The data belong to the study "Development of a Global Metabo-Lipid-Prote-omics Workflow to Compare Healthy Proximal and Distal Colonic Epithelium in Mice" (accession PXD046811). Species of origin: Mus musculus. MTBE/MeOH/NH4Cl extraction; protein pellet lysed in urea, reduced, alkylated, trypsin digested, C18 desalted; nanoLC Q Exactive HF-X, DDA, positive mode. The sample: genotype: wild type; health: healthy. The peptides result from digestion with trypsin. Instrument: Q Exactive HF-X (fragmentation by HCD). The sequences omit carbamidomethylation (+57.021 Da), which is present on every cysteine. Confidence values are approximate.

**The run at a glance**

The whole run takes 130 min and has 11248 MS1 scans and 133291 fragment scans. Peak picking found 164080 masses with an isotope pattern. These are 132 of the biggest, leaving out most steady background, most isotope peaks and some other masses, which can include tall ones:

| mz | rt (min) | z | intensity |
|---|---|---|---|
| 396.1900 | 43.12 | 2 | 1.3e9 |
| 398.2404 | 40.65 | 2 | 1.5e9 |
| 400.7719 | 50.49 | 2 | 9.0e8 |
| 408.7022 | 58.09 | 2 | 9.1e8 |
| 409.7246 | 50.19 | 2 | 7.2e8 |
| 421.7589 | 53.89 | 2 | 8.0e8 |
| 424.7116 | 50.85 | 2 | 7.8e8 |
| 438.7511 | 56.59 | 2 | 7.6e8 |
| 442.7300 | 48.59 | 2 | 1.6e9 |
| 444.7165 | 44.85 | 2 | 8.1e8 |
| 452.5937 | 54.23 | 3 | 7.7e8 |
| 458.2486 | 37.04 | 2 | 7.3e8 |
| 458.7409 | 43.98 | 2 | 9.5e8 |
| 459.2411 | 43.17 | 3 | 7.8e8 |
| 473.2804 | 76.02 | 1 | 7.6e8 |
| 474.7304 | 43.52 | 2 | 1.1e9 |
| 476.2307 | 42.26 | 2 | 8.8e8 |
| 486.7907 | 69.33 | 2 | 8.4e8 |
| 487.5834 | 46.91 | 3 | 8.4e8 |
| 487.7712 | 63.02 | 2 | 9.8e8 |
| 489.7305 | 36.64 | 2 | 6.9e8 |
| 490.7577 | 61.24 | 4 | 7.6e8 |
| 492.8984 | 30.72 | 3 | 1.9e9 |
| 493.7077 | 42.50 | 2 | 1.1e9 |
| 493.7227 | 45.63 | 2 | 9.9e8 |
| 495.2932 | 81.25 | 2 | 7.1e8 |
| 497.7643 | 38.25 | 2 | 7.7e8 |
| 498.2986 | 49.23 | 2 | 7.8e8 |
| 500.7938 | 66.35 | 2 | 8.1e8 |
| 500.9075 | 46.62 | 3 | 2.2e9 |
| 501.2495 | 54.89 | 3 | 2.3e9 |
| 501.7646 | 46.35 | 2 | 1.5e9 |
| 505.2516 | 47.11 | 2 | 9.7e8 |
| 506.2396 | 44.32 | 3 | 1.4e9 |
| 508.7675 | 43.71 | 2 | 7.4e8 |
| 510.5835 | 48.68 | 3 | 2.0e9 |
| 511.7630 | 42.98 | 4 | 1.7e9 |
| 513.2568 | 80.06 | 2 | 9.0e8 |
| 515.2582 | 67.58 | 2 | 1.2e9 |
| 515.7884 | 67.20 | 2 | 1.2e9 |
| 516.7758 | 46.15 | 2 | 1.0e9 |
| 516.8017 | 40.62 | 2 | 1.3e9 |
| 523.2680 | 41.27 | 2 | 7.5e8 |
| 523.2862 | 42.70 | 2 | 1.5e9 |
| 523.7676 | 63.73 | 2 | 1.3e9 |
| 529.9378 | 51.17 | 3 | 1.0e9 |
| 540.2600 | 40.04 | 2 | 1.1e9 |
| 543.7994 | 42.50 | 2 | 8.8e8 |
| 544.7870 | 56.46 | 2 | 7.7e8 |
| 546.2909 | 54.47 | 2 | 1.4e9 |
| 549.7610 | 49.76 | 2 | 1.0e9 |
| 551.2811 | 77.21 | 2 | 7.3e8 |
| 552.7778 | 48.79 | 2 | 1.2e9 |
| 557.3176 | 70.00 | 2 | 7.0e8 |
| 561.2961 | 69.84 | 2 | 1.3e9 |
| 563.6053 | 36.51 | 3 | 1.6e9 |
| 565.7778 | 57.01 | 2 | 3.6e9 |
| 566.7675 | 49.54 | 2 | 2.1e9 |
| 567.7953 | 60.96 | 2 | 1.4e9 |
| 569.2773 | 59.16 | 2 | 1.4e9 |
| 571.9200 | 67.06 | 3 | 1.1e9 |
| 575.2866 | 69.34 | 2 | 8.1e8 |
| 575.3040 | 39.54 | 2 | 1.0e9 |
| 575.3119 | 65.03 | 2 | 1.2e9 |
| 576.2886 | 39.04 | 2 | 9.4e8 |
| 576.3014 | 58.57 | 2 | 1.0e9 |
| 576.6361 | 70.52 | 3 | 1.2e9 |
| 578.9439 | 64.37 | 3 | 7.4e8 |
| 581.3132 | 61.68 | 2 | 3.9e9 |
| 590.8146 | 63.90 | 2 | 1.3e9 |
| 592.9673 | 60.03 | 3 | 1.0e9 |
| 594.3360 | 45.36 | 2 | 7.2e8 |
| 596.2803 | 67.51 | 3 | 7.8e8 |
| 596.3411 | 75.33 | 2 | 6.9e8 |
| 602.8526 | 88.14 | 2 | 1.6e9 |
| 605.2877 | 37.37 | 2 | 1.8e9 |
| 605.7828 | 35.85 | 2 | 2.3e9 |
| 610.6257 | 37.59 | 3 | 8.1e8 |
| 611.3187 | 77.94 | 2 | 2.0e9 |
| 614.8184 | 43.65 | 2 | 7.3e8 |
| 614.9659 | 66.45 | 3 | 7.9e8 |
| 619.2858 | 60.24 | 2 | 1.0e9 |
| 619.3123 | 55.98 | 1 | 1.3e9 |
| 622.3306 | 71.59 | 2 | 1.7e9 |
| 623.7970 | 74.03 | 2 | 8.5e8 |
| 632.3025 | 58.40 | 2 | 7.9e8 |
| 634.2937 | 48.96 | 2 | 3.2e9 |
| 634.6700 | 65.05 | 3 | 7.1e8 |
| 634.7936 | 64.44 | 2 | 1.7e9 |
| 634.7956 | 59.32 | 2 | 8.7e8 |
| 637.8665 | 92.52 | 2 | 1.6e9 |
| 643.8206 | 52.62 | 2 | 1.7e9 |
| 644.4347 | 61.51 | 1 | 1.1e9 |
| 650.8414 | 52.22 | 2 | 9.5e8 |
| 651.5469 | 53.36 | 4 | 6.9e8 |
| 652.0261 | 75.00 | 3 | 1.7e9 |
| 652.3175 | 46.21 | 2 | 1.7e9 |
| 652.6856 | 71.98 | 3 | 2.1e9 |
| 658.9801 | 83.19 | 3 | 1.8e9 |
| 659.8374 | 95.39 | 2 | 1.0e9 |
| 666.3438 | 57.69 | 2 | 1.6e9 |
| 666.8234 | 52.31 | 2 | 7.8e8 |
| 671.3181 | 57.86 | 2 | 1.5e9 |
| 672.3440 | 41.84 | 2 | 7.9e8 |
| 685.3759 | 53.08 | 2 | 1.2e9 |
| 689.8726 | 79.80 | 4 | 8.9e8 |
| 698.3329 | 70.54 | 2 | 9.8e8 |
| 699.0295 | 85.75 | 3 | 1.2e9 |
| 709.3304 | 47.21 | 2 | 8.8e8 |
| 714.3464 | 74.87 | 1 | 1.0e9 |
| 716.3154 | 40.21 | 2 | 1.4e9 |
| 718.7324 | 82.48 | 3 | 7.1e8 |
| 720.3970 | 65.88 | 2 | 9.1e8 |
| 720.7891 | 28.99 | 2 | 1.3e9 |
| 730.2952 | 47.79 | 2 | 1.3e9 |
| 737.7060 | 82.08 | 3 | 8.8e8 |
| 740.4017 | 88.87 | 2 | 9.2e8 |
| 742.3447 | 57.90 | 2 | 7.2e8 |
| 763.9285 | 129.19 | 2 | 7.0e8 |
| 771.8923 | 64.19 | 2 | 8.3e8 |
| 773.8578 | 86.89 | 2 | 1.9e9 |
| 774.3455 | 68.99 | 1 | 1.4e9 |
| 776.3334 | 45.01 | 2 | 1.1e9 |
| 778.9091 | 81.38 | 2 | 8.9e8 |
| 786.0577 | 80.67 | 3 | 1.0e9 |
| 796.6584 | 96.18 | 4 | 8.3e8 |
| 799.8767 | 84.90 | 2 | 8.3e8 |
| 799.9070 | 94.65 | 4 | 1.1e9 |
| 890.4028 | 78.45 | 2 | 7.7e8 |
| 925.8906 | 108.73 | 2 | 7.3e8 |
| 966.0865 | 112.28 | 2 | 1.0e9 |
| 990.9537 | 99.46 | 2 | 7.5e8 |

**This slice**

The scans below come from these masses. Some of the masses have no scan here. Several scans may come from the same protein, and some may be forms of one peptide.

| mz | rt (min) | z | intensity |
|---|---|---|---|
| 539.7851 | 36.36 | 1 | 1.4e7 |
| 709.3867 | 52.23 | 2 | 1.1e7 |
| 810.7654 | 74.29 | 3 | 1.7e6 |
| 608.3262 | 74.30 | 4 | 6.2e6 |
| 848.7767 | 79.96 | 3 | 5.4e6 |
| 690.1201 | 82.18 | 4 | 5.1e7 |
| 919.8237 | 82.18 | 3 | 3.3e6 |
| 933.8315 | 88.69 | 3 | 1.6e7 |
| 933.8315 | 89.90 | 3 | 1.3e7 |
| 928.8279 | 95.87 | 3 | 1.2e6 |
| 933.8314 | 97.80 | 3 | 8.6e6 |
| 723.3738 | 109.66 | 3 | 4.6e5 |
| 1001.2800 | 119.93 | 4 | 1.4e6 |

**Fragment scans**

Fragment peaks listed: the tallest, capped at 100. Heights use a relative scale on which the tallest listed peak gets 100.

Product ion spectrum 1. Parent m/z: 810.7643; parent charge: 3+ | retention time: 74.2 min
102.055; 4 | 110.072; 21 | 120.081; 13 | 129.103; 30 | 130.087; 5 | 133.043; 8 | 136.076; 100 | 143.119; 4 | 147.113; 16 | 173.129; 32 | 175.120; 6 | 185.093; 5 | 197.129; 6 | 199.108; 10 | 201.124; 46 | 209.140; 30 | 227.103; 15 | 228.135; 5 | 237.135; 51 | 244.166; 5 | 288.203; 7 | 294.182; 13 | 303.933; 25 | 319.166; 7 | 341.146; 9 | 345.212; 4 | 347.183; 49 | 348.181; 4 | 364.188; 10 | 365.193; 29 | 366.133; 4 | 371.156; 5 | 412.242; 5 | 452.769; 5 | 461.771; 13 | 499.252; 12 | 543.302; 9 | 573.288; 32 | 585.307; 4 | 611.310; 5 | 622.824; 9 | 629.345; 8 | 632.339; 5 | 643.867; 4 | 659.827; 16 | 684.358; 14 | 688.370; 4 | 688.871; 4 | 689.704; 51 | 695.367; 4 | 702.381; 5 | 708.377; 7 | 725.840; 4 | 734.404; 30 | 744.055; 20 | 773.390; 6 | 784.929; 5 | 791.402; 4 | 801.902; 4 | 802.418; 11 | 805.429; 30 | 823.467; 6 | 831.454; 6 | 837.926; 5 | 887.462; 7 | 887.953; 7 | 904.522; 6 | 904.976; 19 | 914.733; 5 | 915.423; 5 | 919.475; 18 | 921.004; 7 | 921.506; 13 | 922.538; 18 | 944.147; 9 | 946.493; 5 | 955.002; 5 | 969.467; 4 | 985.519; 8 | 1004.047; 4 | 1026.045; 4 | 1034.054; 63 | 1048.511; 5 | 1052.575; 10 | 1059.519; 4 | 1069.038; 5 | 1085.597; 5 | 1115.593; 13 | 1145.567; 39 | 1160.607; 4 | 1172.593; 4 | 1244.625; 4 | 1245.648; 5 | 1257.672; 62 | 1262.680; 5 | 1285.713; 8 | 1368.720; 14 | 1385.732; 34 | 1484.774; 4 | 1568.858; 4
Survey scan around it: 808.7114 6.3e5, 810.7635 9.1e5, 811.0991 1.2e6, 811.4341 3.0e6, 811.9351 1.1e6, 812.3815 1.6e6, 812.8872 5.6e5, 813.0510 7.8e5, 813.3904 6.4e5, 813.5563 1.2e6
Marked peaks: y1 at 147.11, y2 at 294.18, y3++ at 197.13, y6 at 708.38, y7 at 805.43, y8 at 919.48, y9 at 1048.51, y10 at 1145.57, y10++ at 573.29, y11 at 1244.63, y11++ at 622.82, y14 at 1568.86, y14++ at 784.93, y17++ at 921.00, y18++ at 985.52, y19++ at 1034.05, y19+++ at 689.70, y20++ at 1115.59, y20+++ at 744.06, b2 at 201.12, b3 at 364.19, b12 at 1285.71, y1-H2O at 129.10, y1-NH3 at 130.09, b11-NH3++ at 585.31, a2 at 173.13, PEN internal at 341.15, PEGS internal at 371.16, PEGSK internal at 499.25, imm E at 102.06, imm F at 120.08, imm Y at 136.08, y17++ 13C at 921.51
First choice: SLYPEGSKPVKVPENPPSMVFK
Chance of being right: 99%

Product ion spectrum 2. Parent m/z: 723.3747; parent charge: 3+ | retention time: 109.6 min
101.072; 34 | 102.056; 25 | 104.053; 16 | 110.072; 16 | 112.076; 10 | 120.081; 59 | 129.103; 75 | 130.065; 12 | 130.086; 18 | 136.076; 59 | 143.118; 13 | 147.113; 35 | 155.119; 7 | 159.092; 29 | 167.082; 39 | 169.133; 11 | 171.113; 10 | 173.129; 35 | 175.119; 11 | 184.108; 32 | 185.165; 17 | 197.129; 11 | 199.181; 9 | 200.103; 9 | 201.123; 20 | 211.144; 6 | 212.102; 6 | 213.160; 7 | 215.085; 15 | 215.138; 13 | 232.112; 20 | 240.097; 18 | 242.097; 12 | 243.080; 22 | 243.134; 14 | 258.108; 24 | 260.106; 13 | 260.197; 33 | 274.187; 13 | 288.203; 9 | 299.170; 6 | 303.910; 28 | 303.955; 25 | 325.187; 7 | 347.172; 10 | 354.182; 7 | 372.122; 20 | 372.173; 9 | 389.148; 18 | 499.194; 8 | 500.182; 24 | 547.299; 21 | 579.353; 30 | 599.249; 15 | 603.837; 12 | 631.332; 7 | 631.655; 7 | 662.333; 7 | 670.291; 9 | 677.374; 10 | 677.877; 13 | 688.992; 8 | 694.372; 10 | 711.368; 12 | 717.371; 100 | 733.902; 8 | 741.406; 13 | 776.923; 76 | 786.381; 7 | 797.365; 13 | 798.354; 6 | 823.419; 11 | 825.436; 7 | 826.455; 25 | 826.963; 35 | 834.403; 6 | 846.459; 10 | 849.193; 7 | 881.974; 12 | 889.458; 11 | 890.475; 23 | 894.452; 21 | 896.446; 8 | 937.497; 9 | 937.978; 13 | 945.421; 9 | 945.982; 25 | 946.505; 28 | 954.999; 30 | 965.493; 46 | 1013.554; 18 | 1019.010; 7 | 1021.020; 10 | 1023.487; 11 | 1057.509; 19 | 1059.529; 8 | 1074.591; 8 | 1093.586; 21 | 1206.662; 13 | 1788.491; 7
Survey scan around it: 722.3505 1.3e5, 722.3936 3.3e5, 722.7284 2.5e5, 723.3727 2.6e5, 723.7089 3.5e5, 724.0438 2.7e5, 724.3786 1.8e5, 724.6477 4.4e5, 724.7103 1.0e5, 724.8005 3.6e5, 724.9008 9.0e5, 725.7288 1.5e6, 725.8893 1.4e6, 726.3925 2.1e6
Marked peaks: y1 at 147.11, y2 at 260.20, y5 at 579.35, y6 at 694.37, y7 at 823.42, y8 at 894.45, y9 at 965.49, y10 at 1093.59, y10++ at 547.30, y11 at 1206.66, y11++ at 603.84, y12++ at 677.37, y13++ at 741.41, y14++ at 776.92, y15++ at 826.46, y16++ at 890.48, y17++ at 955.00, b2 at 260.11, b3 at 389.15, y1-H2O at 129.10, y1-NH3 at 130.09, y16-NH3++ at 881.97, y17-NH3++ at 946.51, b2-H2O at 242.10, b2-NH3 at 243.08, b3-NH3 at 372.12, b4-H2O at 499.19, b4-NH3 at 500.18, b5-NH3 at 599.25, b6-NH3 at 670.29, b7-H2O at 797.37, b7-NH3 at 798.35, b8-NH3 at 945.42, b9-H2O at 1057.51, b14-H2O++ at 786.38, a1 at 101.07, a2 at 232.11, p-H2O+++ at 717.37, VA-CO internal at 143.12, VA internal at 171.11, VI-CO internal at 185.17, AQ internal at 200.10, VI internal at 213.16, EQ-H2O internal at 240.10, EQ internal at 258.11, QVA internal at 299.17, AQF internal at 347.17, imm E at 102.06, imm M at 104.05, imm F at 120.08, imm Y at 136.08, y12++ 13C at 677.88, y15++ 13C at 826.96
First choice: QMEQVAQFLKAAEDYGVIK
Chance of being right: 99%

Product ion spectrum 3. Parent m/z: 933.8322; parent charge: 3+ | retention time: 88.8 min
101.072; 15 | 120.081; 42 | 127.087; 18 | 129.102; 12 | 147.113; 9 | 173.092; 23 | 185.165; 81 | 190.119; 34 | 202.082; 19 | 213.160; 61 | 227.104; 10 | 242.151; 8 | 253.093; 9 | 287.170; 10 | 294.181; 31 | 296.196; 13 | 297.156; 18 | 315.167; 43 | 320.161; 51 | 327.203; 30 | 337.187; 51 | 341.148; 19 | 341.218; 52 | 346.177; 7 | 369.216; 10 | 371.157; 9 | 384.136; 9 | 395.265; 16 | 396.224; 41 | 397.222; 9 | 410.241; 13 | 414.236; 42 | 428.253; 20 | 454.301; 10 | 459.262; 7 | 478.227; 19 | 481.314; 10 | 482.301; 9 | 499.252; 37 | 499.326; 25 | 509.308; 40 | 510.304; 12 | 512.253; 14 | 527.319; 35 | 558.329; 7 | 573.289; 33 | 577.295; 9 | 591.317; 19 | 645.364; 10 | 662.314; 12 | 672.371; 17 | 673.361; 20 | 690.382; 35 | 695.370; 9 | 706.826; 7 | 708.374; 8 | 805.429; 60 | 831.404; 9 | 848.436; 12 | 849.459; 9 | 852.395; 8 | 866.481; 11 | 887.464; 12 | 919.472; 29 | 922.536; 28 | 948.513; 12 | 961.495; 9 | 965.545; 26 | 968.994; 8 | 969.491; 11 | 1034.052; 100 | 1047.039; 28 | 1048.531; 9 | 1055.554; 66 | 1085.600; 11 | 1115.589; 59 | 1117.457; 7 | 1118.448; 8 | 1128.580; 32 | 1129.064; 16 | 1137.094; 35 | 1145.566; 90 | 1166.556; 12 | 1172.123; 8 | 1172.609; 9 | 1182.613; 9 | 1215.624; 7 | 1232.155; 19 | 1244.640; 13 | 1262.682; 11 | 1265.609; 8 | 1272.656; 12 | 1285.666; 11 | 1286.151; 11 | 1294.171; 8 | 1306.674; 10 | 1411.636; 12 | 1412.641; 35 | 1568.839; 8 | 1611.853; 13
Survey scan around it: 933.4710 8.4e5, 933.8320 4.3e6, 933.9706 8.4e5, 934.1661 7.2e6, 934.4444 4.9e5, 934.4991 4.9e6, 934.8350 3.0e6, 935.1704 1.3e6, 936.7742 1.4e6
Against scan 1, this peptide measures about 369.20 Da heavier. The peaks in common include that scan's y1, y2, y6, y7, y8, y10, y10++ and y11.
Marked peaks: y1 at 147.11, y2 at 294.18, y6 at 708.37, y7 at 805.43, y8 at 919.47, y10 at 1145.57, y10++ at 573.29, y11 at 1244.64, y14 at 1611.85, y19++ at 1055.55, y20++ at 1137.09, y23++ at 1294.17, b2 at 213.16, b3 at 327.20, b4 at 414.24, b5 at 527.32, b6 at 690.38, b12 at 1285.67, y1-H2O at 129.10, y5-H2O++ at 297.16, y6-NH3++ at 346.18, y19-NH3++ at 1047.04, y20-NH3++ at 1128.58, b4-H2O at 396.22, b5-H2O at 509.31, b6-H2O at 672.37, b6-NH3 at 673.36, a2 at 185.17, a5 at 499.33, NS internal at 202.08, PE internal at 227.10, NSL internal at 315.17, PEN internal at 341.15, PEGS internal at 371.16, NSLY internal at 478.23, PEGSK internal at 499.25, PPSMV internal at 512.25, imm F at 120.08
First choice: LVNSLYPEGSKPVK[Carbamyl]VPENPPSMVFK
Chance of being right: 80%
Other contenders: LVNSLYPEGSK[Carbamyl]PVKVPENPPSMVFK (confidence 5%); other (confidence 15%)

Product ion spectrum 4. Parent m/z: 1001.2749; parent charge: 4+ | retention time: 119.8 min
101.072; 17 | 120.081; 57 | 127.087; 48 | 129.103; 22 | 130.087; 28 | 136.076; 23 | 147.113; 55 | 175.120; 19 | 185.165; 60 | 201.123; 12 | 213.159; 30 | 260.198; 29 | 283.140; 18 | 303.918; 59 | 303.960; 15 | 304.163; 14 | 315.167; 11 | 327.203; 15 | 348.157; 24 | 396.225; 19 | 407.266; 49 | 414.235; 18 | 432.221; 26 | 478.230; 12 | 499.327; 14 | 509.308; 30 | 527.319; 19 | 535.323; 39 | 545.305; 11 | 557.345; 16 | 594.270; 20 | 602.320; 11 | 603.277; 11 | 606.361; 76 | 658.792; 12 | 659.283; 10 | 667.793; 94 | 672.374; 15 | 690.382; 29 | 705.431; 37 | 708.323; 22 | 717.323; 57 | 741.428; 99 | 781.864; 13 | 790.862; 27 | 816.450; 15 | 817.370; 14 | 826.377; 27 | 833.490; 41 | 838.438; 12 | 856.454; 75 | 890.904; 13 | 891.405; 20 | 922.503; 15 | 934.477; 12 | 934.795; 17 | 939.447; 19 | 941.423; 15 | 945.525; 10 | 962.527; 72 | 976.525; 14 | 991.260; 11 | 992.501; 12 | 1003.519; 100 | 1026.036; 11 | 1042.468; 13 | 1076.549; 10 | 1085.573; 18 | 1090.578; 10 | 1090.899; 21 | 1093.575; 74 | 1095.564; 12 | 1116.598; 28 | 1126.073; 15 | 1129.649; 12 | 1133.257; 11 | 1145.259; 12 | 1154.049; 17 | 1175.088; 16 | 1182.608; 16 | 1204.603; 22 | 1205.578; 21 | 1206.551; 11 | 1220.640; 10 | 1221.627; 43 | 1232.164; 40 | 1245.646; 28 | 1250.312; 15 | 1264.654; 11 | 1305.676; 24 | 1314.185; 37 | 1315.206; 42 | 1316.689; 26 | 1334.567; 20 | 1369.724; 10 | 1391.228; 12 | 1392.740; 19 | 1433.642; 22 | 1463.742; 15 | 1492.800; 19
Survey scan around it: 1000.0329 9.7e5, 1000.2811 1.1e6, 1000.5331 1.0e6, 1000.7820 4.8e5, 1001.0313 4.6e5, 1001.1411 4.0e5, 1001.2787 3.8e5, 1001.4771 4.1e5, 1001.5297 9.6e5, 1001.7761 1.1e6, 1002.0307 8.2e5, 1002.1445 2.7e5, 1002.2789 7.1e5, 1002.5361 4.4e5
Marked peaks: y1 at 147.11, y2 at 260.20, y3 at 407.27, y4 at 535.32, y5 at 606.36, y6 at 705.43, y7 at 833.49, y8 at 962.53, y9 at 1093.58, y10 at 1221.63, y11 at 1392.74, y17++ at 1026.04, y21++ at 1245.65, b2 at 213.16, b3 at 327.20, b4 at 414.24, b5 at 527.32, b6 at 690.38, b18++ at 976.53, b22++ at 1182.61, b23++ at 1232.16, b24++ at 1305.68, b25++ at 1391.23, y1-H2O at 129.10, y1-NH3 at 130.09, y7-NH3 at 816.45, y9-NH3 at 1076.55, y10-NH3 at 1204.60, y10-H2O++ at 602.32, b4-H2O at 396.23, b5-H2O at 509.31, b6-H2O at 672.37, a2 at 185.17, a5 at 499.33, SL internal at 201.12, NSL internal at 315.17, NSLY internal at 478.23, imm Q at 101.07, imm F at 120.08, imm Y at 136.08
First choice: LVNSLYPEGSKPVKVPENPPSMVFK[Carbamyl]QMEQVAQFLK
Chance of being right: 90%

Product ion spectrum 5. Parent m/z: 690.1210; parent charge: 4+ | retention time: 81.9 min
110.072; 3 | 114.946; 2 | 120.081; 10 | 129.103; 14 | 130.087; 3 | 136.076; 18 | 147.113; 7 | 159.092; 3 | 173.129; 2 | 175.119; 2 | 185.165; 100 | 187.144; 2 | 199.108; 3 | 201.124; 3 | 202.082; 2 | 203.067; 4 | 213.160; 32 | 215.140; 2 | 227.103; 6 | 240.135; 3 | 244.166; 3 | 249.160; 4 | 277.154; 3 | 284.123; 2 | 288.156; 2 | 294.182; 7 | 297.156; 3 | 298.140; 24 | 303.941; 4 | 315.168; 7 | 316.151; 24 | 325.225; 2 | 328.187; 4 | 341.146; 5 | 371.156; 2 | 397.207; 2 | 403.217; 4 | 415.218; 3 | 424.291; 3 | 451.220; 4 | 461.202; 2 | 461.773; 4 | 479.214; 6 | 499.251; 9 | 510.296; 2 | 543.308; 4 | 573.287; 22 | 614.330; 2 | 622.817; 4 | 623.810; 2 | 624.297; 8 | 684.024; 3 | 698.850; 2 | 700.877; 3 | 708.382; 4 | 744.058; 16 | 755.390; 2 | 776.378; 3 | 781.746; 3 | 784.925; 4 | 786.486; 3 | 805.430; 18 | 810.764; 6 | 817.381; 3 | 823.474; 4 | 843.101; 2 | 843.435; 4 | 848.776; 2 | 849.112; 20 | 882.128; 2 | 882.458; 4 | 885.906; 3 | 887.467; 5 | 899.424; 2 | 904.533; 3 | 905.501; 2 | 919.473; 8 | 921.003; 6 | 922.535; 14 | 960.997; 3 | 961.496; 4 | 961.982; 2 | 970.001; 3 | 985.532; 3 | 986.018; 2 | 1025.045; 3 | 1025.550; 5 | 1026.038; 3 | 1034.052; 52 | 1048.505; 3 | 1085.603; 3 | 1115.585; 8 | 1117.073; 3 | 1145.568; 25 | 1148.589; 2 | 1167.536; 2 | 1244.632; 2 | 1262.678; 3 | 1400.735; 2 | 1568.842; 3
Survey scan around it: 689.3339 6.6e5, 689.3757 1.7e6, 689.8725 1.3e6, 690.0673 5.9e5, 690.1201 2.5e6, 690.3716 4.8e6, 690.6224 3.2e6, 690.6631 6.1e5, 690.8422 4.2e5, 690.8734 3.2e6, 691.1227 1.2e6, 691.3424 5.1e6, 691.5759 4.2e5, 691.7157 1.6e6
Compared with scan 1, this peptide measures about 327.18 Da heavier. Recurring here: scan 1's y11++, y14, y14++, y17++, y18++, y19++, y20++ and y20+++.
Marked peaks: y1 at 147.11, y2 at 294.18, y6 at 708.38, y7 at 805.43, y7++ at 403.22, y8 at 919.47, y9 at 1048.51, y10 at 1145.57, y10++ at 573.29, y11 at 1244.63, y11++ at 622.82, y14 at 1568.84, y14++ at 784.93, y17++ at 921.00, y18++ at 985.53, y19++ at 1034.05, y20++ at 1115.59, y20+++ at 744.06, y21+++ at 781.75, y22+++ at 810.76, y23+++ at 849.11, y24+++ at 882.13, b2 at 213.16, b3 at 328.19, b4 at 415.22, b19++ at 1025.55, y1-H2O at 129.10, y1-NH3 at 130.09, y2-NH3 at 277.15, y5-H2O++ at 297.16, y19-H2O++ at 1025.05, b4-H2O at 397.21, b5-H2O at 510.30, a2 at 185.17, SL-CO internal at 173.13, PE-CO internal at 199.11, SL internal at 201.12, N[Deamidated]S internal at 203.07, PE internal at 227.10, PEG internal at 284.12, N[Deamidated]SL-H2O internal at 298.14, N[Deamidated]SL internal at 316.15, KPV internal at 325.23, PEN internal at 341.15, PEGS internal at 371.16, PVKV internal at 424.29, N[Deamidated]SLY internal at 479.21, PEGSK internal at 499.25, imm F at 120.08, imm Y at 136.08, y24+++ 13C at 882.46
First choice: LVN[Deamidated]SLYPEGSKPVKVPENPPSMVFK
Chance of being right: 99%

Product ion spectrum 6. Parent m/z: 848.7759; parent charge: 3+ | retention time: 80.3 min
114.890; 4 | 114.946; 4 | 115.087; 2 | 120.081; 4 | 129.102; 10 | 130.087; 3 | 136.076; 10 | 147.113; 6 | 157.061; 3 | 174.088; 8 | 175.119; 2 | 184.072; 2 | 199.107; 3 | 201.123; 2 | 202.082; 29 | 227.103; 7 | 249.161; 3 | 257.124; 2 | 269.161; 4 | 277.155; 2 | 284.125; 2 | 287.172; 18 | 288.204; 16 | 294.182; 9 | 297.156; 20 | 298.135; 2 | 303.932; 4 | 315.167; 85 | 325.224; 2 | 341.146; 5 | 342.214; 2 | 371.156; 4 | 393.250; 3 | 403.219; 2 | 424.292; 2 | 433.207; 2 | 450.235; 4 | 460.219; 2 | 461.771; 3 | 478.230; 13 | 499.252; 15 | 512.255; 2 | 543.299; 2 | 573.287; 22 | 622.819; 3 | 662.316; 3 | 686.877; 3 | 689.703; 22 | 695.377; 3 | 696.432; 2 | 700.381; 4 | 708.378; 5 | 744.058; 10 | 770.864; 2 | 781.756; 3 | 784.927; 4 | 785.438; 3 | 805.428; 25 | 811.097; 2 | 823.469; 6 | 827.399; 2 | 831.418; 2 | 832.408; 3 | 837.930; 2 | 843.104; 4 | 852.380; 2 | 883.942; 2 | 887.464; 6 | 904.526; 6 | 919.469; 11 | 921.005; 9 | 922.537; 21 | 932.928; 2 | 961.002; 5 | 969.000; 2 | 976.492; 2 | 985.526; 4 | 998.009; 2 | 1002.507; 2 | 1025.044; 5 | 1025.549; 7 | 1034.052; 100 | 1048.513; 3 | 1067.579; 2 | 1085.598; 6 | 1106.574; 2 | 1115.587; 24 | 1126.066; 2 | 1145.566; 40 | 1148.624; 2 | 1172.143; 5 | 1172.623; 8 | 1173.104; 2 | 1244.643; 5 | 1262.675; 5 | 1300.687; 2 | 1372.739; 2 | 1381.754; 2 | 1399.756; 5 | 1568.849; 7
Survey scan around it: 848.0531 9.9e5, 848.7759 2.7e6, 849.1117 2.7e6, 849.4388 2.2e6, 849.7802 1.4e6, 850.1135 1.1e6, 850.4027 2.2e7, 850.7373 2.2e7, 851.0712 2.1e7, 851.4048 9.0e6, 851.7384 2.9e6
Relative to scan 1, the neutral mass is about 114.03 Da heavier. Shared peaks include that scan's y11++, y14, y14++, y17++, y18++, y19++, y20++ and y20+++. Shifted by that mass: scan 1's b2 to 315.17 (b3 here), b3 to 478.23 (b4 here), b12 to 1399.76 (b13 here).
Marked peaks: y1 at 147.11, y2 at 294.18, y3 at 393.25, y6 at 708.38, y7 at 805.43, y7++ at 403.22, y8 at 919.47, y9 at 1048.51, y10 at 1145.57, y10++ at 573.29, y11 at 1244.64, y11++ at 622.82, y12 at 1372.74, y12++ at 686.88, y14 at 1568.85, y14++ at 784.93, y17++ at 921.01, y18++ at 985.53, y19++ at 1034.05, y20++ at 1115.59, y20+++ at 744.06, y21+++ at 781.76, b2 at 202.08, b3 at 315.17, b4 at 478.23, b12 at 1300.69, b13 at 1399.76, b13++ at 700.38, b21++ at 1126.07, y1-H2O at 129.10, y1-NH3 at 130.09, y2-NH3 at 277.16, y19-H2O++ at 1025.04, y19-NH3++ at 1025.55, y20-H2O++ at 1106.57, b2-H2O at 184.07, b3-H2O at 297.16, b3-NH3 at 298.14, b4-H2O at 460.22, b13-H2O at 1381.75, b19-NH3++ at 1002.51, a2 at 174.09, a3 at 287.17, a4 at 450.24, p-NH3+++ at 843.10, PE-CO internal at 199.11, SL internal at 201.12, PE internal at 227.10, PEG internal at 284.13, KPV internal at 325.22, PEN internal at 341.15, PEGS internal at 371.16, PVKV internal at 424.29, PEGSK internal at 499.25, PPSMV internal at 512.26, imm F at 120.08, imm Y at 136.08
First choice: NSLYPEGSKPVKVPENPPSMVFK
Chance of being right: 99%

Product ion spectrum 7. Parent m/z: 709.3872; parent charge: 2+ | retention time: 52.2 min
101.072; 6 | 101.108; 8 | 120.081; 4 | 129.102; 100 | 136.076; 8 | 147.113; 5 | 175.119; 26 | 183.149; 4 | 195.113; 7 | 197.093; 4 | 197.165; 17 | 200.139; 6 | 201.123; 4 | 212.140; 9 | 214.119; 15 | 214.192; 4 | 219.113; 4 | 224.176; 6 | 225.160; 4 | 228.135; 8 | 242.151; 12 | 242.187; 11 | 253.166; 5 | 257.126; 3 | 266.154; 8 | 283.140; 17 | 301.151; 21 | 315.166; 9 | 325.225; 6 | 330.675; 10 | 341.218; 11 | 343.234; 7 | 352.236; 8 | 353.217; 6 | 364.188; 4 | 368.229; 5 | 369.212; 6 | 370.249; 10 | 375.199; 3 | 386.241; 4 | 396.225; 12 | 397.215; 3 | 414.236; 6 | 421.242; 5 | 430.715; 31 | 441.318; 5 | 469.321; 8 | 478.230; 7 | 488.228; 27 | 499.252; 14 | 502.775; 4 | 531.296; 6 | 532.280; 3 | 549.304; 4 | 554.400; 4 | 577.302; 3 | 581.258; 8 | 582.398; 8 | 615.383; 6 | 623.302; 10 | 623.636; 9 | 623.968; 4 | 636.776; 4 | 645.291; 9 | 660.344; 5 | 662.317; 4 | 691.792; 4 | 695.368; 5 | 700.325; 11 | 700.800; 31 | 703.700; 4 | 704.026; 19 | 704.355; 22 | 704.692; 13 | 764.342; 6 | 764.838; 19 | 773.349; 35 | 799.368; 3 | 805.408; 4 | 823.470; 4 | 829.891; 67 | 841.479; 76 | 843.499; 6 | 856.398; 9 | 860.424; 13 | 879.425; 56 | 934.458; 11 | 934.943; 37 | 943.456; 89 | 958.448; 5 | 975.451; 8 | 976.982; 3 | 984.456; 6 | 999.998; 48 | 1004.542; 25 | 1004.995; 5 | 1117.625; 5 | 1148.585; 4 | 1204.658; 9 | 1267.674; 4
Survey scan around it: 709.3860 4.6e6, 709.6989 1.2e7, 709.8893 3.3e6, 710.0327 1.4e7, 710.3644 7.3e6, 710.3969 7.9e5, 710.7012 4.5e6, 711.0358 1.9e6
Marked peaks: y1 at 147.11, y3 at 343.23, y6 at 615.38, y8 at 841.48, y8++ at 421.24, y9 at 1004.54, y9++ at 502.78, y10 at 1117.63, y11 at 1204.66, b2 at 214.12, b3 at 301.15, b4 at 414.24, b5 at 577.30, b8 at 860.42, y1-H2O at 129.10, y3-H2O at 325.23, y8-H2O at 823.47, b2-NH3 at 197.09, b3-H2O at 283.14, b4-H2O at 396.23, a4 at 386.24, a5 at 549.30, imm K at 101.11, imm Y at 136.08
First choice: VNSLYPEGSKPVK
Chance of being right: 99%

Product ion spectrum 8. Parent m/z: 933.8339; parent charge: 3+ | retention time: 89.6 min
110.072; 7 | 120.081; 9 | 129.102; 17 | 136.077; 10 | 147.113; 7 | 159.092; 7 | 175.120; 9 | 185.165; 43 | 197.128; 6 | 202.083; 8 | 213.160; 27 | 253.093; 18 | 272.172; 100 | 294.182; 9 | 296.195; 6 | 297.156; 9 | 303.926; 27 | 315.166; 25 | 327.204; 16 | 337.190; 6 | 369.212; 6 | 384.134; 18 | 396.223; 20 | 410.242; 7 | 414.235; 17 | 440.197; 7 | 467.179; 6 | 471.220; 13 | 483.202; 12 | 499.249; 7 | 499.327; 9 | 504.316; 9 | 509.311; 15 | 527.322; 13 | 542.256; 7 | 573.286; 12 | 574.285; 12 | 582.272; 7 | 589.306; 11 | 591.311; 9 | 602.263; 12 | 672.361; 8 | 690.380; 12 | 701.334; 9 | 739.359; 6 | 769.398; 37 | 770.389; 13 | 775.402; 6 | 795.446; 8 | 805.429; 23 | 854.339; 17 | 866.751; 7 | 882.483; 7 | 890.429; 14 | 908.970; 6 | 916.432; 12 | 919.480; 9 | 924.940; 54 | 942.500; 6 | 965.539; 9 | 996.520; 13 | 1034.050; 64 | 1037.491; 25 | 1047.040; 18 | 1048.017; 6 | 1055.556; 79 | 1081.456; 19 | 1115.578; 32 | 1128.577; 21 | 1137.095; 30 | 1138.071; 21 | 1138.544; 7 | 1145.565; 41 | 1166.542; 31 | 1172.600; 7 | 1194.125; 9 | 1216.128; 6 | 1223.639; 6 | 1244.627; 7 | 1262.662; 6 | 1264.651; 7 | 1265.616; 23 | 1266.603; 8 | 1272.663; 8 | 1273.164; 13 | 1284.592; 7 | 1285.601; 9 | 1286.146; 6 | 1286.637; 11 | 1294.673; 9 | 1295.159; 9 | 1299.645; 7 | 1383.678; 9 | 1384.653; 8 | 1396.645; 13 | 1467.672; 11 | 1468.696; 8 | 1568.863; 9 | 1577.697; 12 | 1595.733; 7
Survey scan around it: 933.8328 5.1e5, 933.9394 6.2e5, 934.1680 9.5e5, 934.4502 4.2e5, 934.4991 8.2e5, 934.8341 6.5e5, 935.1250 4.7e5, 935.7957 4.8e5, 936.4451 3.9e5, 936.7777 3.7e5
Relative to scan 4, the neutral mass is about 1202.59 Da lighter. Shared peaks include that scan's b2, b3, b4, b5, b6 and y1.
Marked peaks: y1 at 147.11, y2 at 294.18, y3++ at 197.13, y7 at 805.43, y8 at 919.48, y10 at 1145.57, y10++ at 573.29, y11 at 1244.63, y14 at 1568.86, y17++ at 942.50, y19++ at 1055.56, y20++ at 1137.10, b2 at 213.16, b3 at 327.20, b4 at 414.24, b5 at 527.32, b6 at 690.38, y1-H2O at 129.10, y5-H2O++ at 297.16, y19-NH3++ at 1047.04, y20-NH3++ at 1128.58, b4-H2O at 396.22, b5-H2O at 509.31, a2 at 185.17, a5 at 499.33, NSL internal at 315.17, PEGSK[Carbamyl] internal at 542.26, imm F at 120.08, imm Y at 136.08
First choice: LVNSLYPEGSK[Carbamyl]PVKVPENPPSMVFK
Chance of being right: 60%
Other contenders: LVNSLYPEGSKPVK[Carbamyl]VPENPPSMVFK (confidence 30%); other (confidence 10%)

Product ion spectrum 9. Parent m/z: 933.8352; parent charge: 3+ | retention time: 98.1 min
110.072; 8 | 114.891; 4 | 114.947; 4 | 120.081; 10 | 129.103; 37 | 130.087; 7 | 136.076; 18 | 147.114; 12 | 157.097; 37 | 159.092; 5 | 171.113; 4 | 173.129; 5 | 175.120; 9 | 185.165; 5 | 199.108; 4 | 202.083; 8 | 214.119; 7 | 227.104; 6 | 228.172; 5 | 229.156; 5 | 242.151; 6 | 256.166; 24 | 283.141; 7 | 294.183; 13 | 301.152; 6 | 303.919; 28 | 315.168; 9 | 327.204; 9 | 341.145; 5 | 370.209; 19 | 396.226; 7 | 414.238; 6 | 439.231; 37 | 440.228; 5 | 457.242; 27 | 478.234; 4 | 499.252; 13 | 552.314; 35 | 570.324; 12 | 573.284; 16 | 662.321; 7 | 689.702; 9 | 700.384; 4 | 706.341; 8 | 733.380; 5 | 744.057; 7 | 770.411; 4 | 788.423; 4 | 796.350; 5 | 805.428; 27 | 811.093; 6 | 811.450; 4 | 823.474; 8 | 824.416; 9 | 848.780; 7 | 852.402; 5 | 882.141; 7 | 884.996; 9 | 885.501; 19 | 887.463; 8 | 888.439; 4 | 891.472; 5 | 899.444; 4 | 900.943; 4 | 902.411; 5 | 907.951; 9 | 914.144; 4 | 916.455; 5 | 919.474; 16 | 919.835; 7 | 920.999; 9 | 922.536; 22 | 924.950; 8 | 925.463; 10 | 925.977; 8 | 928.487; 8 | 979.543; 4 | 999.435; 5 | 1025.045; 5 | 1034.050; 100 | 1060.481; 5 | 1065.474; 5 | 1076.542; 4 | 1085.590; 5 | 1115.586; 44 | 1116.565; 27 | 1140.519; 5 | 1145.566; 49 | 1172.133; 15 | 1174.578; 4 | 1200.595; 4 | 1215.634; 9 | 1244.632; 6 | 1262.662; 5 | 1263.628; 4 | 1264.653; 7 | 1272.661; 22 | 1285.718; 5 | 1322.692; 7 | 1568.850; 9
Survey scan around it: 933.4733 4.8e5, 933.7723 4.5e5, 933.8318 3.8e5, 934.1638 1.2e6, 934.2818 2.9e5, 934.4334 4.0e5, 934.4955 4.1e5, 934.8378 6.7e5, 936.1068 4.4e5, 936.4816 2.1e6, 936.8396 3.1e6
Compared with scan 5, the neutral mass is about 42.03 Da heavier. Recurring here: that scan's y8, y10, y10++, y11, y14, y17++, y19++ and y20++. Moved by the same mass: that scan's b3 to 370.21, b4 to 457.24.
Marked peaks: y1 at 147.11, y2 at 294.18, y7 at 805.43, y8 at 919.47, y10 at 1145.57, y10++ at 573.28, y11 at 1244.63, y14 at 1568.85, y17++ at 921.00, y19++ at 1034.05, y20++ at 1115.59, y21++ at 1172.13, y22++ at 1215.63, y23++ at 1272.66, y23+++ at 848.78, b1 at 157.10, b2 at 256.17, b3 at 370.21, b4 at 457.24, b5 at 570.32, b6 at 733.38, y1-NH3 at 130.09, y19-H2O++ at 1025.05, b4-H2O at 439.23, b5-H2O at 552.31, a1 at 129.10, a2 at 228.17, PE-CO internal at 199.11, NS internal at 202.08, VN internal at 214.12, PE internal at 227.10, VNS-H2O internal at 283.14, VNS internal at 301.15, NSL internal at 315.17, PEN internal at 341.15, NSLY internal at 478.23, PEGSK internal at 499.25, imm F at 120.08, imm Y at 136.08
First choice: [Carbamyl]-LVNSLYPEGSKPVKVPENPPSMVFK
Chance of being right: 90%

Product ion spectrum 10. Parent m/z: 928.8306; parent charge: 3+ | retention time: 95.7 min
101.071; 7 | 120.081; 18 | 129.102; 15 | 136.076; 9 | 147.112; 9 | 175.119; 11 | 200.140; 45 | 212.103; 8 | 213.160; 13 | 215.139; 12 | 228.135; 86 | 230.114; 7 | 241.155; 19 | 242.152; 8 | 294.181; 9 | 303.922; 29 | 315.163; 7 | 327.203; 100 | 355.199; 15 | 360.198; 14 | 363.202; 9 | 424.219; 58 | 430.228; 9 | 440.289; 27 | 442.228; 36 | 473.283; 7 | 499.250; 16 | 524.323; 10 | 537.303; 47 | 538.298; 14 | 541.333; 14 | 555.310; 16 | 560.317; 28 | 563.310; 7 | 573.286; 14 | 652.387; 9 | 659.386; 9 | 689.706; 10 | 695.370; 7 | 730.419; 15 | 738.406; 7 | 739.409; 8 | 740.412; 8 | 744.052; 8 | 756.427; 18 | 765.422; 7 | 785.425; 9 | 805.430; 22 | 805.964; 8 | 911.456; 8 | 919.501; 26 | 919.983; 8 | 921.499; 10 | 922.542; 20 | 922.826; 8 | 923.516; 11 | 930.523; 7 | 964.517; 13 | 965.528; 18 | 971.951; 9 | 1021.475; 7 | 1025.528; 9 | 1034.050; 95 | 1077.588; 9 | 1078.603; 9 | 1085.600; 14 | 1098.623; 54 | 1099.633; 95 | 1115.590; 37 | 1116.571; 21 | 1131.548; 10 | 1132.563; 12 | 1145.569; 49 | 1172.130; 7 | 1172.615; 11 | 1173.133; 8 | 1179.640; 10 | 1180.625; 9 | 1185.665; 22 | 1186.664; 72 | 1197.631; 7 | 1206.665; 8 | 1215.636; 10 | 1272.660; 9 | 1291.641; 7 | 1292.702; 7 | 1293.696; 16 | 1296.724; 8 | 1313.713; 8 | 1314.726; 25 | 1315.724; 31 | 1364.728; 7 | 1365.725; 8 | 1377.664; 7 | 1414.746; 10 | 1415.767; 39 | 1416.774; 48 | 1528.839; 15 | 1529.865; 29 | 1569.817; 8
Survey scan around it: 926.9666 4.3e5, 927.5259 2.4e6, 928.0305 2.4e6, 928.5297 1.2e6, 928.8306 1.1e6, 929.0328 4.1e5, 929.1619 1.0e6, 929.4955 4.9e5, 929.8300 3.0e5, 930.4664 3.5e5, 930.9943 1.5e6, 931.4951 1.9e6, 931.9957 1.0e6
Marked peaks: y1 at 147.11, y2 at 294.18, y7 at 805.43, y10 at 1145.57, y10++ at 573.29, y19++ at 1034.05, y20++ at 1115.59, y21++ at 1172.13, y22++ at 1215.64, y23++ at 1272.66, b2 at 241.16, b3 at 355.20, b4 at 442.23, b5 at 555.31, y1-H2O at 129.10, y19-NH3++ at 1025.53, b4-H2O at 424.22, b5-H2O at 537.30, a2 at 213.16, a3 at 327.20, p-H2O+++ at 922.83, PEGSK internal at 499.25, imm F at 120.08, imm Y at 136.08
First choice: [Formyl]-LVNSLYPEGSKPVKVPENPPSMVFK
Chance of being right: 40%
Other contenders: other (confidence 60%)

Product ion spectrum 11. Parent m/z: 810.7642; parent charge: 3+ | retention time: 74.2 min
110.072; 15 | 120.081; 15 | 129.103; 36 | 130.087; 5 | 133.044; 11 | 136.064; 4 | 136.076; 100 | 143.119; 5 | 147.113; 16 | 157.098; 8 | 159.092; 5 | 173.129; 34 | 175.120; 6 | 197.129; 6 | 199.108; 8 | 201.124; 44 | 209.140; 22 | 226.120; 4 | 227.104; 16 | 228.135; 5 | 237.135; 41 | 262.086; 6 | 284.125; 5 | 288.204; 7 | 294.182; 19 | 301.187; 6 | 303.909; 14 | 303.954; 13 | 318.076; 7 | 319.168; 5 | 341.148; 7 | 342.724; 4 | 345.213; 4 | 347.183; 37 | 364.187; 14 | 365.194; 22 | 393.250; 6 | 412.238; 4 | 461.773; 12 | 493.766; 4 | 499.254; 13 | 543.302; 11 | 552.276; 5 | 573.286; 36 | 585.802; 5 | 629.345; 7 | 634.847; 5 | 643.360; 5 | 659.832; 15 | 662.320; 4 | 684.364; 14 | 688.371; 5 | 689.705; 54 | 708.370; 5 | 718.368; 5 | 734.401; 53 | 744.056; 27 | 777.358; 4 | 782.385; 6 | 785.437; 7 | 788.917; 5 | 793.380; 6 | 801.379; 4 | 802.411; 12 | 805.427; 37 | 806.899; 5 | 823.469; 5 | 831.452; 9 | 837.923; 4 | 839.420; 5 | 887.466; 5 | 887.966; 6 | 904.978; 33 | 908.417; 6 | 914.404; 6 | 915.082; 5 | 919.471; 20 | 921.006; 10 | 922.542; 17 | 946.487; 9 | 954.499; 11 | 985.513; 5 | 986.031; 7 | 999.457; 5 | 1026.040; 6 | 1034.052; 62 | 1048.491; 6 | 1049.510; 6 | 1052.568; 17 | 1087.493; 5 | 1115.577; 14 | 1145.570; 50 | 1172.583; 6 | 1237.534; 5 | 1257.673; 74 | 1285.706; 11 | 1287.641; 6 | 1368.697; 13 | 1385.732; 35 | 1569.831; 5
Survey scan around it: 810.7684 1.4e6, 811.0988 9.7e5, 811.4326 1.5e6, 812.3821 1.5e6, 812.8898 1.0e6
Same precursor as scan 1 and at about the same time. The peaks in common include scan 1's y8, y10, y10++, y17++, y19++, y19+++, y20++ and y20+++.
Marked peaks: y1 at 147.11, y2 at 294.18, y3 at 393.25, y3++ at 197.13, y6 at 708.37, y7 at 805.43, y8 at 919.47, y10 at 1145.57, y10++ at 573.29, y17++ at 921.01, y19++ at 1034.05, y19+++ at 689.71, y20++ at 1115.58, y20+++ at 744.06, b2 at 201.12, b3 at 364.19, b12 at 1285.71, b12++ at 643.36, y1-H2O at 129.10, y1-NH3 at 130.09, b12-NH3++ at 634.85, a2 at 173.13, PEG internal at 284.13, PEN internal at 341.15, PEGSK internal at 499.25, imm F at 120.08, imm Y at 136.08
First choice: SLYPEGSKPVKVPENPPSMVFK
Chance of being right: 99%

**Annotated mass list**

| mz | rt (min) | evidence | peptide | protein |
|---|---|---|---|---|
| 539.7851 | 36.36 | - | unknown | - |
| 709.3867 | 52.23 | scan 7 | VNSLYPEGSKPVK | Tagln |
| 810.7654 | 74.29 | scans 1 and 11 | SLYPEGSKPVKVPENPPSMVFK | Tagln |
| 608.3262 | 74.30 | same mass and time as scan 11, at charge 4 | SLYPEGSKPVKVPENPPSMVFK | Tagln |
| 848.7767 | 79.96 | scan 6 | NSLYPEGSKPVKVPENPPSMVFK | Tagln |
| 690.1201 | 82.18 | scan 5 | LVN[Deamidated]SLYPEGSKPVKVPENPPSMVFK | Tagln |
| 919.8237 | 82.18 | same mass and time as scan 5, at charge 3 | LVN[Deamidated]SLYPEGSKPVKVPENPPSMVFK | Tagln |
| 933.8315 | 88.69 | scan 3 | LVNSLYPEGSKPVK[Carbamyl]VPENPPSMVFK (site uncertain) | Tagln |
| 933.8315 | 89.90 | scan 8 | LVNSLYPEGSK[Carbamyl]PVKVPENPPSMVFK (site uncertain) | Tagln |
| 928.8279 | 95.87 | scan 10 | [Formyl]-LVNSLYPEGSKPVKVPENPPSMVFK (only a guess) | Tagln, if the peptide is right |
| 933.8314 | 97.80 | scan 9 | [Carbamyl]-LVNSLYPEGSKPVKVPENPPSMVFK | Tagln |
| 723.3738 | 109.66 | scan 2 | QMEQVAQFLKAAEDYGVIK | Tagln |
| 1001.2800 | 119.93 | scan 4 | LVNSLYPEGSKPVKVPENPPSMVFK[Carbamyl]QMEQVAQFLK | Tagln |

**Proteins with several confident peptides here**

- Scans 1, 2, 3, 4, 5, 6, 7, 8, 9 and 11: 6 peptides of Transgelin (Tagln, P37804). These scans cover residues 65-108 of its 201 residues. Scan 10 may belong here too.